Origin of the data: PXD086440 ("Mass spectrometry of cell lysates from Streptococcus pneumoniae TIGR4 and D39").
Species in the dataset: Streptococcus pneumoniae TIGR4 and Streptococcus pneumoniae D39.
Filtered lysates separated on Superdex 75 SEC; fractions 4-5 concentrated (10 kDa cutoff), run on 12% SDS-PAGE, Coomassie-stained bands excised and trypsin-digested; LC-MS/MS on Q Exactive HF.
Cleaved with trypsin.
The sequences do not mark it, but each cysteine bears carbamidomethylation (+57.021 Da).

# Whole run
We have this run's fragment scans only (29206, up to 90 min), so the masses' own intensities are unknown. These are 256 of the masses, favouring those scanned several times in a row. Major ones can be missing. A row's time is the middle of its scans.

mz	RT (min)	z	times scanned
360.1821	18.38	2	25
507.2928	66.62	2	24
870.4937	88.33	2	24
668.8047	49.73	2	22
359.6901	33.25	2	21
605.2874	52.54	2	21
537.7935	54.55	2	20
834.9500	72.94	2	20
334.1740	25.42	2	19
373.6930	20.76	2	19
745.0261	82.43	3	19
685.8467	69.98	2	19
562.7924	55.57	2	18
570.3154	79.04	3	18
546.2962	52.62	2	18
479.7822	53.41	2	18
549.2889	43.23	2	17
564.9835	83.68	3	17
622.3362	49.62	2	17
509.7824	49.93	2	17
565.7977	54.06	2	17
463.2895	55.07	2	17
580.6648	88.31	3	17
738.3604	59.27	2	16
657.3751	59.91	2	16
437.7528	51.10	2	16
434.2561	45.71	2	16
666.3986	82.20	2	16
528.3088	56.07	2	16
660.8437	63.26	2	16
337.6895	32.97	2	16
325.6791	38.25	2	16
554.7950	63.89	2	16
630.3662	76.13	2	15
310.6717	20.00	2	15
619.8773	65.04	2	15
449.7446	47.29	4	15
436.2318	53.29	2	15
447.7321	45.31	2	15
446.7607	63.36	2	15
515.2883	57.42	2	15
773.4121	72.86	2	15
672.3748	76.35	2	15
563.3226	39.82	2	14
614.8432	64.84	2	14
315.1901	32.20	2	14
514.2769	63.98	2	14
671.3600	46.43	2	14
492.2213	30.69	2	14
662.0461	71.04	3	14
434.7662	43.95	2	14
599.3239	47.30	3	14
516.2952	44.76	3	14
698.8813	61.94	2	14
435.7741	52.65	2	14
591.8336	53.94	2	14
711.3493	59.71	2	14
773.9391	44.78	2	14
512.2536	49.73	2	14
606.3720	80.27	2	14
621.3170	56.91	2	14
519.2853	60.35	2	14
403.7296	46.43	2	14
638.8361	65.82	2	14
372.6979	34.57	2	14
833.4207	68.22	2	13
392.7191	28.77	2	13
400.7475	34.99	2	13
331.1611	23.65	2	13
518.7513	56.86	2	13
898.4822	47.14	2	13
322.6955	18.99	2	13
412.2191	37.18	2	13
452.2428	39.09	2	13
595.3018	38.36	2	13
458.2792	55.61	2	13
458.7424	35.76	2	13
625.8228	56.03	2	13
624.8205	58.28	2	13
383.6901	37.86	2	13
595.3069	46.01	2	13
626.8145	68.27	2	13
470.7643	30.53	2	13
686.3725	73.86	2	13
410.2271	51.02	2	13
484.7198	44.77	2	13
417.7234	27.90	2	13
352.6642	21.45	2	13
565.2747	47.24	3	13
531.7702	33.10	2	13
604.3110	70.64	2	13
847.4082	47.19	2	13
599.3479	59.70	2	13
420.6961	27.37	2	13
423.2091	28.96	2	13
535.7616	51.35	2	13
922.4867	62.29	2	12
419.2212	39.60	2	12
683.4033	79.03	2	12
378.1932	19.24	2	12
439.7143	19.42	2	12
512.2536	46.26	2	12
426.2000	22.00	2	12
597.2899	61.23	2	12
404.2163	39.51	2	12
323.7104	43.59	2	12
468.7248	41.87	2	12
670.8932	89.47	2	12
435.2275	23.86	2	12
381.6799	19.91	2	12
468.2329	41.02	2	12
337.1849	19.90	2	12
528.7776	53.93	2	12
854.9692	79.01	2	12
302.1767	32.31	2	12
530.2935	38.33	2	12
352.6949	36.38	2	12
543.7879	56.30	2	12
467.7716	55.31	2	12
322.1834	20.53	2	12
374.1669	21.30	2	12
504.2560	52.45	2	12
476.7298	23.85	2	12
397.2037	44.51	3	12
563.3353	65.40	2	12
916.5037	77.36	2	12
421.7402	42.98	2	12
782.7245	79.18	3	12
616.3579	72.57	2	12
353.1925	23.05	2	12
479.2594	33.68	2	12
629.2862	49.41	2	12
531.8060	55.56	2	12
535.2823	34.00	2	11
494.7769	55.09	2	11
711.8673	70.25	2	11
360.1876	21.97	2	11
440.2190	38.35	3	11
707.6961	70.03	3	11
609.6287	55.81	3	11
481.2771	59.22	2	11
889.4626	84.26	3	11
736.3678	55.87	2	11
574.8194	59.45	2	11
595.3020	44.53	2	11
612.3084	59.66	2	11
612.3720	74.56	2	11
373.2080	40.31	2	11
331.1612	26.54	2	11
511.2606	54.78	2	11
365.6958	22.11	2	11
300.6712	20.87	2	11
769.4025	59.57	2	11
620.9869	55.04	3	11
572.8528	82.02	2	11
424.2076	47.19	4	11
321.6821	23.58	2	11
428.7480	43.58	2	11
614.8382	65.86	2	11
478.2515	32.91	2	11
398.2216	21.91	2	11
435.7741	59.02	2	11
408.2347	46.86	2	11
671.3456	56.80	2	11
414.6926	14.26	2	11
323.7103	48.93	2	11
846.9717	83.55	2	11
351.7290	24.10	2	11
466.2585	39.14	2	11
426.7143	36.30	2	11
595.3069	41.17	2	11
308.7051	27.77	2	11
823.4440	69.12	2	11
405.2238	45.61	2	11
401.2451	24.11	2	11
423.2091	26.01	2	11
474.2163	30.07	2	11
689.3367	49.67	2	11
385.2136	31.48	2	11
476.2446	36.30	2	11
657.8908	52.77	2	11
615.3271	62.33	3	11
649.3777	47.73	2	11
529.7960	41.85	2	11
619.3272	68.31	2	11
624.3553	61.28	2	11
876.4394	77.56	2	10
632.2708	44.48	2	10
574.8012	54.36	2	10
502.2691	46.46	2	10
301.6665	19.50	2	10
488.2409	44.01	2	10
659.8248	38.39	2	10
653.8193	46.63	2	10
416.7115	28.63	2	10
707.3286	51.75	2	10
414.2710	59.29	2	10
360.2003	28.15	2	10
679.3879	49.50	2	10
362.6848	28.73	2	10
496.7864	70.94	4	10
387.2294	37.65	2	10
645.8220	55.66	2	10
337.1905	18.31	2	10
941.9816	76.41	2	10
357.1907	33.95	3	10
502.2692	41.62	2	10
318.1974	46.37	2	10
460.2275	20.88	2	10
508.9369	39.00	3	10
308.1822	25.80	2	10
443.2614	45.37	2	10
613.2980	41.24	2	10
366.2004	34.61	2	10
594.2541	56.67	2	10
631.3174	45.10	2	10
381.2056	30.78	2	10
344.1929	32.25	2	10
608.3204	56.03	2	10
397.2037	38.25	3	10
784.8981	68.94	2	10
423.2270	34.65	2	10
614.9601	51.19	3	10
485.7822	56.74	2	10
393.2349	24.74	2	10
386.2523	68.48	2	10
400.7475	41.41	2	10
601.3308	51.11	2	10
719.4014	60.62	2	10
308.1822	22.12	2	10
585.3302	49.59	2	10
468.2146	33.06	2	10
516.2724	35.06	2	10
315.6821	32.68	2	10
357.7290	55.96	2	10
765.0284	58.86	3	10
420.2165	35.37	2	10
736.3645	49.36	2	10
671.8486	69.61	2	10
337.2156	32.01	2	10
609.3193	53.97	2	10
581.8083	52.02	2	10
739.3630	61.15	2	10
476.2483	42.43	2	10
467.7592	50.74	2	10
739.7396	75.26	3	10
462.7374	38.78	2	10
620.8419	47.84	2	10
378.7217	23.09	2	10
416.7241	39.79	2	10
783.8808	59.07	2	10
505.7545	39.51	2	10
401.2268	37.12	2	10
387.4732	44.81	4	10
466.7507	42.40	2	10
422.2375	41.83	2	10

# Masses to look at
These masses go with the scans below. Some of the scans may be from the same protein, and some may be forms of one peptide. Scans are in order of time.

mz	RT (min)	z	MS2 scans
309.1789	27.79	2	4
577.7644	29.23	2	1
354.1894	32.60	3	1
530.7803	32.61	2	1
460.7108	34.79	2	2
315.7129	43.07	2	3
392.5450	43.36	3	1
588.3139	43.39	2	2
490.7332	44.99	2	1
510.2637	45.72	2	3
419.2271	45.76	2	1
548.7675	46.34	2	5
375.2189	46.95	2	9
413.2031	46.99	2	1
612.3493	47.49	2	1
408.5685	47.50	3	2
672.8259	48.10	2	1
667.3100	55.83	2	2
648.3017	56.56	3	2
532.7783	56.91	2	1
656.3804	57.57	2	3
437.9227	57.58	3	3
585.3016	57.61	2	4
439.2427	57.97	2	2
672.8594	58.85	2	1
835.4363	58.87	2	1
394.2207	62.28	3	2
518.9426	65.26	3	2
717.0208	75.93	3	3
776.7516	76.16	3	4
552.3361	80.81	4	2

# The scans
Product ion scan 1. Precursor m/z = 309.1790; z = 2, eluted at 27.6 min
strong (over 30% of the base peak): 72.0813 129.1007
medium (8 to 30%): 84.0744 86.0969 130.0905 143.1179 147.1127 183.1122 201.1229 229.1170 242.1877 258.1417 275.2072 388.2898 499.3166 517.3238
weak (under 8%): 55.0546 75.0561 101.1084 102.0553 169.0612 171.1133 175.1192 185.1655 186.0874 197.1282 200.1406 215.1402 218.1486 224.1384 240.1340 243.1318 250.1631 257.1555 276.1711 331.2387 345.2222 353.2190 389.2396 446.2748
Identified fragments: none
Call: no confident match

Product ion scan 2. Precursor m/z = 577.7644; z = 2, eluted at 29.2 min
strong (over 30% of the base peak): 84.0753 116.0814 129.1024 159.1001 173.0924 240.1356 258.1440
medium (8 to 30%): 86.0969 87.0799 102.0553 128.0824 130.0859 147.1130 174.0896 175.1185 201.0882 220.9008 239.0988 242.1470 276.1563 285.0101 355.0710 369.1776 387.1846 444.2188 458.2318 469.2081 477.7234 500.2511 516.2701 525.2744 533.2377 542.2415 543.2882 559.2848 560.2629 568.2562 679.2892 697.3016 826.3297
Identified fragments: y1-18 = 129.1024, y2-18 = 258.1440, a2 = 173.0924, y1 = 147.1130, E immonium = 102.0553, y2 = 276.1563, y1-17 = 130.0859, y5 = 697.3016, y4 = 568.2562, y3-18 = 387.1846, b4 = 458.2318, y5-18 = 679.2892, y8-18^2 = 533.2377, y7^2 = 477.7234, b2 = 201.0882, y7-17^2 = 469.2081, y8^2 = 542.2415
Call: AEKEEYEEK
Chance of being right: 99%

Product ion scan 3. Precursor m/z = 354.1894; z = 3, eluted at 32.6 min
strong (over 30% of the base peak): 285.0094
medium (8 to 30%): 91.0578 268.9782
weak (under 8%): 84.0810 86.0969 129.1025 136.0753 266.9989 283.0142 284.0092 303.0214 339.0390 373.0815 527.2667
Identified fragments: K-17 immonium = 84.0810, Y immonium = 136.0753, y5 = 527.2667, L/I immonium = 86.0969
Call: LKYESGAHR
Chance of being right: 60%

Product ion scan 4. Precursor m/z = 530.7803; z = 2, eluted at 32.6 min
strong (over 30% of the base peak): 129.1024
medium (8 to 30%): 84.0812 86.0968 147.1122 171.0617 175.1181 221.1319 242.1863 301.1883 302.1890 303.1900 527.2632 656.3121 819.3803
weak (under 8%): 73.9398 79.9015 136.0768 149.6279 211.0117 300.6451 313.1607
Identified fragments: y7 = 819.3803, K-17 immonium = 84.0812, y5 = 527.2632, y1 = 175.1181, y6 = 656.3121, L/I immonium = 86.0968, b2 = 242.1863, Y immonium = 136.0768
Call: LKYESGAHR
Chance of being right: 99%

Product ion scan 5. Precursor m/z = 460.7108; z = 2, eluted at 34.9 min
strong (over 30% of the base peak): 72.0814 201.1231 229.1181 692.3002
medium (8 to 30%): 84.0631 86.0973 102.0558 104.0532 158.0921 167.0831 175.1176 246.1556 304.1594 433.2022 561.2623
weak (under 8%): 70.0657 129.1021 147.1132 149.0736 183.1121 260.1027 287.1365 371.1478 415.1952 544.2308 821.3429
Identified fragments: V immonium = 72.0814, a2 = 201.1231, b2 = 229.1181, y5 = 692.3002, y2 = 304.1594, y1 = 175.1176, y4 = 561.2623, M immonium = 104.0532, y3 = 433.2022, E immonium = 102.0558, y1-17 = 158.0921, internal MQ = 260.1027, y4-17 = 544.2308, y6 = 821.3429, y3-18 = 415.1952, y2-17 = 287.1365
Call: VEMQEER
Chance of being right: 99%

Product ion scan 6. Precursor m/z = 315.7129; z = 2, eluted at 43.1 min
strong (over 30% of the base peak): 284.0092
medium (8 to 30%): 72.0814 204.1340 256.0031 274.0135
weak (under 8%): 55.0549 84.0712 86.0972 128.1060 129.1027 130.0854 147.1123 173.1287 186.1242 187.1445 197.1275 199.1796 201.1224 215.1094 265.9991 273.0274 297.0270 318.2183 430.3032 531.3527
Identified fragments: none
Call: unknown

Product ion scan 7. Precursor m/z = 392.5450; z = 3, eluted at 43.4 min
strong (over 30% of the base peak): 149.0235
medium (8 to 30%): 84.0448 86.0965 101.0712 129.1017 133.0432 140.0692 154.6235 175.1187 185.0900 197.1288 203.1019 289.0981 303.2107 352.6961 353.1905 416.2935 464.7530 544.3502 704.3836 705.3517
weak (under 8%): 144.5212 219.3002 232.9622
Identified fragments: y1 = 175.1187, L/I immonium = 86.0965, y5 = 704.3836, E-18 immonium = 84.0448, a2 = 203.1019, y5^2 = 352.6961, y7-17^2 = 464.7530, Q immonium = 101.0712, y4 = 544.3502, y2 = 303.2107, y3 = 416.2935, C(cam) immonium = 133.0432
Call: TEQLCQLKR
Chance of being right: 99%

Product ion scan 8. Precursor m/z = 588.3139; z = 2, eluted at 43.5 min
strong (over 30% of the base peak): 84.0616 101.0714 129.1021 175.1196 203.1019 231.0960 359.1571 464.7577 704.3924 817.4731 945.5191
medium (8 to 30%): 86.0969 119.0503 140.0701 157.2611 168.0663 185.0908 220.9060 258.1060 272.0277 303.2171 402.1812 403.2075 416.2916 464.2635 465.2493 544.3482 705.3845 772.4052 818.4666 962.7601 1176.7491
The same neutral mass as scan 7, in a different charge state and at about the same time. Recurring here: that scan's y1, y2, y3, y4 and y5.
Identified fragments: a2 = 203.1019, Q immonium = 101.0714, y1 = 175.1196, y5 = 704.3924, y6 = 817.4731, b2 = 231.0960, y7-17^2 = 464.7577, b3 = 359.1571, y7 = 945.5191, y4 = 544.3482, internal QLC = 402.1812, y3 = 416.2916, L/I immonium = 86.0969, y2 = 303.2171
Call: TEQLCQLKR
Chance of being right: 99%

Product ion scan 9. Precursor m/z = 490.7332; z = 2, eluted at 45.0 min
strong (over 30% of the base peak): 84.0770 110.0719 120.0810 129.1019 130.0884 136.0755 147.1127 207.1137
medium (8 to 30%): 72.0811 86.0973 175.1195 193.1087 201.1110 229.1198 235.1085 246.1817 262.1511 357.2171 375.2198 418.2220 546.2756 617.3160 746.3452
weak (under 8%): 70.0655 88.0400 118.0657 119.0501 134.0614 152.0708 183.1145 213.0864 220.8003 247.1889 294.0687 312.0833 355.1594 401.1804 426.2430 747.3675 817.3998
Identified fragments: Y immonium = 136.0755, a2 = 207.1137, b2 = 235.1085, y1 = 175.1195, y5 = 617.3160, y4 = 546.2756, y3 = 418.2220, y7 = 817.3998
Call: YAEAQGWR
Chance of being right: 99%

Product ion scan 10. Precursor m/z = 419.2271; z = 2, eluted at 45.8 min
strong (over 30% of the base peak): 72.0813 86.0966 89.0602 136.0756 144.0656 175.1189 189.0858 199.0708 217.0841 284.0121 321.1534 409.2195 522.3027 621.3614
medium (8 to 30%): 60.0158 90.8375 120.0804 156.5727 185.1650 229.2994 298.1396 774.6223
Identified fragments: V immonium = 72.0813, y4 = 522.3027, a2 = 189.0858, L/I immonium = 86.0966, y1 = 175.1189, y3 = 409.2195, b2 = 217.0841, y2-17 = 321.1534, Y immonium = 136.0756, b2-18 = 199.0708, b3-18 = 298.1396
Call: DTVIAYR
Chance of being right: 99%

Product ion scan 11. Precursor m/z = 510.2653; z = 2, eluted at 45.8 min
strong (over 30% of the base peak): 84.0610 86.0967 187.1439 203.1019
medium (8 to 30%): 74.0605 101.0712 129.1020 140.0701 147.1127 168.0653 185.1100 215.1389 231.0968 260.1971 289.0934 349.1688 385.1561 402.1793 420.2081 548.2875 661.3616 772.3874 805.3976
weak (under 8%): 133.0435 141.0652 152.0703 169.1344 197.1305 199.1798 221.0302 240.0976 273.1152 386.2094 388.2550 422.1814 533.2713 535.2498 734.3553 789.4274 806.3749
Relative to scan 7, this peptide measures about 156.10 Da lighter. Moved by the same mass: that scan's y2 to 147.1127 (y1 here), y3 to 260.1971 (y2 here), y4 to 388.2550 (y3 here), y5 to 548.2875 (y4 here).
Identified fragments: a2 = 203.1019, L/I immonium = 86.0967, Q immonium = 101.0712, b2 = 231.0968, y4 = 548.2875, y1-18 = 129.1020, y1 = 147.1127, internal QLC = 402.1793, a1 = 74.0605, y5 = 661.3616, y2 = 260.1971, C(cam) immonium = 133.0435, y6 = 789.4274, y3 = 388.2550
Call: TEQLCQLK
Chance of being right: 99%

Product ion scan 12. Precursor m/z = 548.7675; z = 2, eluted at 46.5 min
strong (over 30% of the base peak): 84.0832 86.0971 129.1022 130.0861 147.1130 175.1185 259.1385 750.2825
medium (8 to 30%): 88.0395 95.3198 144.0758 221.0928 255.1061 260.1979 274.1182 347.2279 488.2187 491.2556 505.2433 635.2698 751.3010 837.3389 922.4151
Identified fragments: y1 = 147.1130, y1-17 = 130.0861, L/I immonium = 86.0971, y1-18 = 129.1022, b7 = 837.3389, y3 = 347.2279, y8^2 = 491.2556, y2 = 260.1979, b2-17 = 255.1061, a1 = 88.0395
Call: DRESFDSLK
Chance of being right: 99%

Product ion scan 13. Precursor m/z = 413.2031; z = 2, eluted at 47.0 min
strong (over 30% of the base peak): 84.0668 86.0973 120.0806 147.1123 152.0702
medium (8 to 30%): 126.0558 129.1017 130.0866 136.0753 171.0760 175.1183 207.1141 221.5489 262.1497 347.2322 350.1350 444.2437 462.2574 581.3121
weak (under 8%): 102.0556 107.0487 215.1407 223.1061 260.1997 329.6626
Against scan 12, the neutral mass is about 271.13 Da lighter. The peaks in common include that scan's y1, y2 and y3.
Identified fragments: F immonium = 120.0806, L/I immonium = 86.0973, y1 = 147.1123, y3 = 347.2322, y4 = 462.2574, y1-18 = 129.1017, y1-17 = 130.0866, y4-18 = 444.2437, internal SFD = 350.1350, a1 = 102.0556, y2 = 260.1997
Call: ESFDSLK
Chance of being right: 95%

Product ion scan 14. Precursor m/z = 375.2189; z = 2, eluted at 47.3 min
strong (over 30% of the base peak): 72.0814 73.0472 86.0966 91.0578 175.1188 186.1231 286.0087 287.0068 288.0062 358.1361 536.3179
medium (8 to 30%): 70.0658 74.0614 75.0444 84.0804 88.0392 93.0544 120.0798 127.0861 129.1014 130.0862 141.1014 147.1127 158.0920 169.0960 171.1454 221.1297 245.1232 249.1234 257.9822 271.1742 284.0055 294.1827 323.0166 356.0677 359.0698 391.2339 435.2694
Identified fragments: none
Call: no confident match

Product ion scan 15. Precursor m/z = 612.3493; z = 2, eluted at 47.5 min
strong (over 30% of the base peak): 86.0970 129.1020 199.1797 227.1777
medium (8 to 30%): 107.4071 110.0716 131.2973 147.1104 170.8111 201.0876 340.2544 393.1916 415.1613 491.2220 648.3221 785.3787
Identified fragments: L/I immonium = 86.0970, b2 = 227.1777, a2 = 199.1797, y1-18 = 129.1020, b3 = 340.2544, H immonium = 110.0716, y5 = 648.3221, y6 = 785.3787, y6^2 = 393.1916, y1 = 147.1104
Call: IILVHYNHSK
Chance of being right: 99%

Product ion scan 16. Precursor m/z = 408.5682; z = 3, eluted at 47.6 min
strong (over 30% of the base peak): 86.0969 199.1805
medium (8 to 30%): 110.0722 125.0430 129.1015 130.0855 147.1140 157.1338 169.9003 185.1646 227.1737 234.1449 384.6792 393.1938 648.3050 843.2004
Same neutral mass as scan 15, in a different charge state and at about the same time. The peaks in common include that scan's b2, y1 and y6^2.
Identified fragments: L/I immonium = 86.0969, a2 = 199.1805, H immonium = 110.0722, y6^2 = 393.1938, y5 = 648.3050, y1 = 147.1140, y1-18 = 129.1015, b2 = 227.1737, y2 = 234.1449, y6-17^2 = 384.6792, y1-17 = 130.0855
Call: IILVHYNHSK
Chance of being right: 99%

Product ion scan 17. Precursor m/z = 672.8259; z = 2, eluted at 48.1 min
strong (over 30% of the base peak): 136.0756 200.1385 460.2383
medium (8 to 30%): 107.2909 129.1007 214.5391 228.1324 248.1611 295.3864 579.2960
Identified fragments: a2 = 200.1385, y4 = 460.2383, Y immonium = 136.0756, y2 = 248.1611, b2 = 228.1324, y1-18 = 129.1007, y5-18 = 579.2960
Call: NIYLEDHPDTK
Chance of being right: 90%

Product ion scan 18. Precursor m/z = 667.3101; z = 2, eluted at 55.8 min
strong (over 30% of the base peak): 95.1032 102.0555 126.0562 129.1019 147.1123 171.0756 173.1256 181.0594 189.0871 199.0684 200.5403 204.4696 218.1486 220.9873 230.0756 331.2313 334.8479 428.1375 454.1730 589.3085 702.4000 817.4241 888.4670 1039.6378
Identified fragments: b5-18 = 428.1375, y2 = 218.1486, y3 = 331.2313, y7 = 817.4241, y6 = 702.4000, y1 = 147.1123, internal GGD = 230.0756, y8 = 888.4670, y1-18 = 129.1019, a2 = 189.0871, b2-18 = 199.0684, y5 = 589.3085, a1 = 102.0555
Call: ESGGDADLEELAK
Chance of being right: 99%

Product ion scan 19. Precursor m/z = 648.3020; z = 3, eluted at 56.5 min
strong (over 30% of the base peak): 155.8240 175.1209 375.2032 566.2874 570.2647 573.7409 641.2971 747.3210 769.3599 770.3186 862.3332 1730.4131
Identified fragments: b7 = 769.3599, y3 = 375.2032, b5 = 570.2647, b6 = 641.2971, y6 = 747.3210, y1 = 175.1209
Call: VADHFAQIAQDEQDAER
Chance of being right: 90%

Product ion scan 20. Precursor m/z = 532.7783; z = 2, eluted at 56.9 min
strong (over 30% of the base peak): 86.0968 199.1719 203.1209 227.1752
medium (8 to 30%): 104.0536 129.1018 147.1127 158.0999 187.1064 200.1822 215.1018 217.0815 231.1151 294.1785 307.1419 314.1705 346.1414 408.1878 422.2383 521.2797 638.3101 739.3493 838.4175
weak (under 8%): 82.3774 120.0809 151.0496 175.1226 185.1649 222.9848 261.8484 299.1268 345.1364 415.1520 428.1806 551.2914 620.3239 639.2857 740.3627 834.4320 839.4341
Identified fragments: L/I immonium = 86.0968, a2 = 203.1209, M immonium = 104.0536, y3 = 408.1878, y2 = 307.1419, y1 = 147.1127, y4 = 521.2797, internal VD = 215.1018, y1-18 = 129.1018, internal VDV = 314.1705, b2 = 231.1151, b3 = 346.1414, internal VD-28 = 187.1064, y7 = 834.4320
Call: MVDVVLTCK
Chance of being right: 99%

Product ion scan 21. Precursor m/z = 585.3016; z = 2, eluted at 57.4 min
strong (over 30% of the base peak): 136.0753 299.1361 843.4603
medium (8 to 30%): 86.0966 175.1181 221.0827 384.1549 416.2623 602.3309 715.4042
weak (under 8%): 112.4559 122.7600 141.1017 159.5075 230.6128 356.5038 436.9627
Identified fragments: Y immonium = 136.0753, a2 = 299.1361, y8 = 843.4603, y5 = 602.3309, y6 = 715.4042, y1 = 175.1181, b3 = 384.1549, L/I immonium = 86.0966, y3 = 416.2623
Call: YYGAIGELQR
Chance of being right: 99%

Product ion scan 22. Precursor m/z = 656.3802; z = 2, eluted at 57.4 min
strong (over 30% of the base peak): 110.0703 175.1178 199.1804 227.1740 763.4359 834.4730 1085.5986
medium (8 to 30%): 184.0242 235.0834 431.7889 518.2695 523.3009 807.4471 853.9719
Identified fragments: y7 = 834.4730, y6 = 763.4359, a2 = 199.1804, H immonium = 110.0703, b2 = 227.1740, y9 = 1085.5986, y1 = 175.1178
Call: IINHAQFITVR
Chance of being right: 90%

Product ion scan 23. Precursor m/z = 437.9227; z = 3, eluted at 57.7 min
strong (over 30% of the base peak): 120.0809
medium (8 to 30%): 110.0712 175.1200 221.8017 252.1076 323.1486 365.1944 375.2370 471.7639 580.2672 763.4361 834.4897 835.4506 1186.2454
Same neutral mass as scan 22, at another charge and at about the same time. Shared peaks include scan 22's y1, y6 and y7.
Identified fragments: F immonium = 120.0809, y3 = 375.2370, H immonium = 110.0712, y7 = 834.4897, y6 = 763.4361, y1 = 175.1200, internal INH = 365.1944, internal NH = 252.1076, internal NHA = 323.1486
Call: IINHAQFITVR
Chance of being right: 90%

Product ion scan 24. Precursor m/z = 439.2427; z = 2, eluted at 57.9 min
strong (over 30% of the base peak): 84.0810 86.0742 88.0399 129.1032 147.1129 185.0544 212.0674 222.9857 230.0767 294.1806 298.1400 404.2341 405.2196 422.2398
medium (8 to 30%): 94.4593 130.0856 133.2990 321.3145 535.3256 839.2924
Identified fragments: b2 = 230.0767, y2 = 294.1806, y1 = 147.1129, a1 = 88.0399, y3 = 422.2398, y1-18 = 129.1032, b2-18 = 212.0674, K-17 immonium = 84.0810, y1-17 = 130.0856, y4 = 535.3256
Call: DNLIQFK
Chance of being right: 99%

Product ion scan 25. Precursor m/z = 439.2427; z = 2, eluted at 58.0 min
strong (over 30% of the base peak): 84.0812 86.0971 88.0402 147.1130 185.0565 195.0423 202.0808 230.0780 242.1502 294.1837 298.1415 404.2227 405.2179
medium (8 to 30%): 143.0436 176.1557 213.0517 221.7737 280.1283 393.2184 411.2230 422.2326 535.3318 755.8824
The same precursor as scan 24 and at about the same time. Recurring here: scan 24's b2, y1, y2, y3 and y4.
Identified fragments: b2 = 230.0780, L/I immonium = 86.0971, y2 = 294.1837, y3-17 = 405.2179, y1 = 147.1130, a1 = 88.0402, a2 = 202.0808, internal IQ = 242.1502, K-17 immonium = 84.0812, y4 = 535.3318, y3 = 422.2326, b2-17 = 213.0517
Call: DNLIQFK
Chance of being right: 99%

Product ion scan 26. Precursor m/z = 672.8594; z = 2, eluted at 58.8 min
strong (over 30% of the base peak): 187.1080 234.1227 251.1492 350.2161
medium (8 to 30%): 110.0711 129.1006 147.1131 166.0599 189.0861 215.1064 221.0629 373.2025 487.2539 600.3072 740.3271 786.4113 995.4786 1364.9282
Identified fragments: b2 = 251.1492, b3 = 350.2161, y9 = 995.4786, y6 = 740.3271, H immonium = 110.0711, y1 = 147.1131, y1-18 = 129.1006
Call: LHVGVVATCFNK
Chance of being right: 90%

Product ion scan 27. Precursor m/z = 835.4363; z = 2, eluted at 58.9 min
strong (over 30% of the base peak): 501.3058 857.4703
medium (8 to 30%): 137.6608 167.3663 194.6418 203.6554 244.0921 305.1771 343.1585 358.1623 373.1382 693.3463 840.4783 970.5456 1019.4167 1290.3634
Identified fragments: y9 = 857.4703, y5 = 501.3058, b3 = 244.0921, y10 = 970.5456, y3 = 305.1771, b4 = 343.1585
Call: GGEVEEVIPATSPVGTK
Chance of being right: 90%

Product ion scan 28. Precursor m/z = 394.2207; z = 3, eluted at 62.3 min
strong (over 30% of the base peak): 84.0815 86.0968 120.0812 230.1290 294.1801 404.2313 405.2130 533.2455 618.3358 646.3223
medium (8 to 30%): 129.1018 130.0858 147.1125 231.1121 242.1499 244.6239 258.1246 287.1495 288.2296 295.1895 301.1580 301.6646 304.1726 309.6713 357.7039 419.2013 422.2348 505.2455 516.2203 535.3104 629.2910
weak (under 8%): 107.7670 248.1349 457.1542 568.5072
Against scan 24, the neutral mass is about 303.17 Da heavier. The peaks in common include scan 24's y1, y2 and y3. Moved by the same mass: that scan's b2 to 533.2455 (b4 here).
Identified fragments: L/I immonium = 86.0968, b4 = 533.2455, a5 = 618.3358, y3-17 = 405.2130, F immonium = 120.0812, y2 = 294.1801, b5 = 646.3223, K-17 immonium = 84.0815, y1-18 = 129.1018, y1-17 = 130.0858, y1 = 147.1125, y4 = 535.3104, b3 = 419.2013, a4 = 505.2455, b2-17 = 287.1495, internal IQ = 242.1499, b4-18^2 = 258.1246, y3 = 422.2348, b4-17 = 516.2203, b2 = 304.1726, b5-17 = 629.2910
Call: FRDNLIQFK
Chance of being right: 99%

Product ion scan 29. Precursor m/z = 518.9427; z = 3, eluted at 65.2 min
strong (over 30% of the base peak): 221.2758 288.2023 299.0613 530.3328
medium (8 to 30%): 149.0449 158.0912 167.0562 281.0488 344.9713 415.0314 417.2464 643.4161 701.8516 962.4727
Identified fragments: y4 = 530.3328, y2 = 288.2023, y5 = 643.4161, y3 = 417.2464, y1-17 = 158.0912
Call: DPNDDKNIILEIR
Chance of being right: 90%

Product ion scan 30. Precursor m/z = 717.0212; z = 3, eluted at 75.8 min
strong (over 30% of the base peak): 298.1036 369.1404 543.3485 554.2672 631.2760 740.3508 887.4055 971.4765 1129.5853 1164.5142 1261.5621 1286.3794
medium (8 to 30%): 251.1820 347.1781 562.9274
Identified fragments: y12 = 1261.5621, y8 = 887.4055, y7 = 740.3508, y11 = 1164.5142, b4-17 = 369.1404, b3-17 = 298.1036
Call: QADAILYIPGGYFGEGHNAR
Chance of being right: 60%

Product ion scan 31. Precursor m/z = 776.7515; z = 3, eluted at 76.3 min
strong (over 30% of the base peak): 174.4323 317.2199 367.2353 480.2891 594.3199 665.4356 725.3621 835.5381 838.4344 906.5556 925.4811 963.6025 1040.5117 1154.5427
Identified fragments: y8 = 925.4811, y6 = 725.3621, b11 = 963.6025, y5 = 594.3199, y7 = 838.4344, y3 = 317.2199, b7 = 665.4356, b9 = 835.5381, internal PIGV = 367.2353, y9 = 1040.5117, y10 = 1154.5427, y4 = 480.2891
Call: KPIGVLGIGAGPNNDSLMNYGIK
Chance of being right: 99%

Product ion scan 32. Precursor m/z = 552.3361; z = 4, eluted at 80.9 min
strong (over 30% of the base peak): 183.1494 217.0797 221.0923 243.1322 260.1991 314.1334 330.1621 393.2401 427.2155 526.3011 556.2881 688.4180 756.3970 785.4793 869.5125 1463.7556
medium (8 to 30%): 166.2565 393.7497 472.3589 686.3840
Identified fragments: y7 = 785.4793, internal IPSE = 427.2155, internal PSE = 314.1334, y6 = 688.4180, y7^2 = 393.2401, b6 = 756.3970, y2 = 260.1991, internal SEL = 330.1621
Call: KLETFHLKPITIPSELVLK
Chance of being right: 60%

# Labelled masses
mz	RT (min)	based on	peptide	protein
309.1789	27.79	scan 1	unknown	-
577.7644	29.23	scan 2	AEKEEYEEK	prfA
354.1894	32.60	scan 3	LKYESGAHR (uncertain)	prfA, if the peptide is right
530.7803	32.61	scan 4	LKYESGAHR	prfA
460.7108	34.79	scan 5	VEMQEER	prfA
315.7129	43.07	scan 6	unknown	-
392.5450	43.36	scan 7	TEQLCQLKR	Polysaccharide pyruvyl transferase domain-containing protein (A0A0H2UNJ0)
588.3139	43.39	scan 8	TEQLCQLKR	Polysaccharide pyruvyl transferase domain-containing protein (A0A0H2UNJ0)
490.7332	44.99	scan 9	YAEAQGWR	prfA
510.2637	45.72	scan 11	TEQLCQLK	Polysaccharide pyruvyl transferase domain-containing protein (A0A0H2UNJ0)
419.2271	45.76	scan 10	DTVIAYR	prfA
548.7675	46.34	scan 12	DRESFDSLK	Polysaccharide pyruvyl transferase domain-containing protein (A0A0H2UNJ0)
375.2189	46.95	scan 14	unknown	-
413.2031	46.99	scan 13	ESFDSLK	Polysaccharide pyruvyl transferase domain-containing protein (A0A0H2UNJ0)
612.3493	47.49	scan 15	IILVHYNHSK	Polysaccharide pyruvyl transferase domain-containing protein (A0A0H2UNJ0)
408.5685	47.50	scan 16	IILVHYNHSK	Polysaccharide pyruvyl transferase domain-containing protein (A0A0H2UNJ0)
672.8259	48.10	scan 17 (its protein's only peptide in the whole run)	NIYLEDHPDTK	SP_0742 (rests on one peptide)
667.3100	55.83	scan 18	ESGGDADLEELAK	prfA
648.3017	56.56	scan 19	VADHFAQIAQDEQDAER	prfA
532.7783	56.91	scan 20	MVDVVLTCK	Polysaccharide pyruvyl transferase domain-containing protein (A0A0H2UNJ0)
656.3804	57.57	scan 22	IINHAQFITVR	Polysaccharide pyruvyl transferase domain-containing protein (A0A0H2UNJ0)
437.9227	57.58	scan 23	IINHAQFITVR	Polysaccharide pyruvyl transferase domain-containing protein (A0A0H2UNJ0)
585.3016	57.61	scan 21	YYGAIGELQR	Polysaccharide pyruvyl transferase domain-containing protein (A0A0H2UNJ0)
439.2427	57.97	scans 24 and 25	DNLIQFK	Polysaccharide pyruvyl transferase domain-containing protein (A0A0H2UNJ0)
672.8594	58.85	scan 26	LHVGVVATCFNK	Polysaccharide pyruvyl transferase domain-containing protein (A0A0H2UNJ0)
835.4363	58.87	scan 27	GGEVEEVIPATSPVGTK	mutL
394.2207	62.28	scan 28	FRDNLIQFK	Polysaccharide pyruvyl transferase domain-containing protein (A0A0H2UNJ0)
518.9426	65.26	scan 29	DPNDDKNIILEIR	prfA
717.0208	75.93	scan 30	QADAILYIPGGYFGEGHNAR (uncertain)	Polysaccharide pyruvyl transferase domain-containing protein (A0A0H2UNJ0), if the peptide is right
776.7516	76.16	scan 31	KPIGVLGIGAGPNNDSLMNYGIK	Polysaccharide pyruvyl transferase domain-containing protein (A0A0H2UNJ0)
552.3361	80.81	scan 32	KLETFHLKPITIPSELVLK (uncertain)	Polysaccharide pyruvyl transferase domain-containing protein (A0A0H2UNJ0), if the peptide is right

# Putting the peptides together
- Scans 2, 4, 5, 9, 10, 18, 19 and 29: 8 peptides of Peptide chain release factor 1 (prfA, Q97R20). These scans cover residues 45-51, 69-81, 89-97, 106-118, 140-147, 177-185, 256-262 and 279-295 of its 359 residues. Scan 3 may belong here too.
- Scans 7, 8, 11, 12, 13, 15, 16, 20, 21, 22, 23, 24, 25, 26, 28 and 31: 12 peptides of Polysaccharide pyruvyl transferase domain-containing protein (SP_0355, A0A0H2UNJ0). These scans cover residues 84-92, 106-128, 130-149, 174-182, 189-198, 264-284 and 299-308 of its 360 residues. Scans 30 and 32 may belong here too.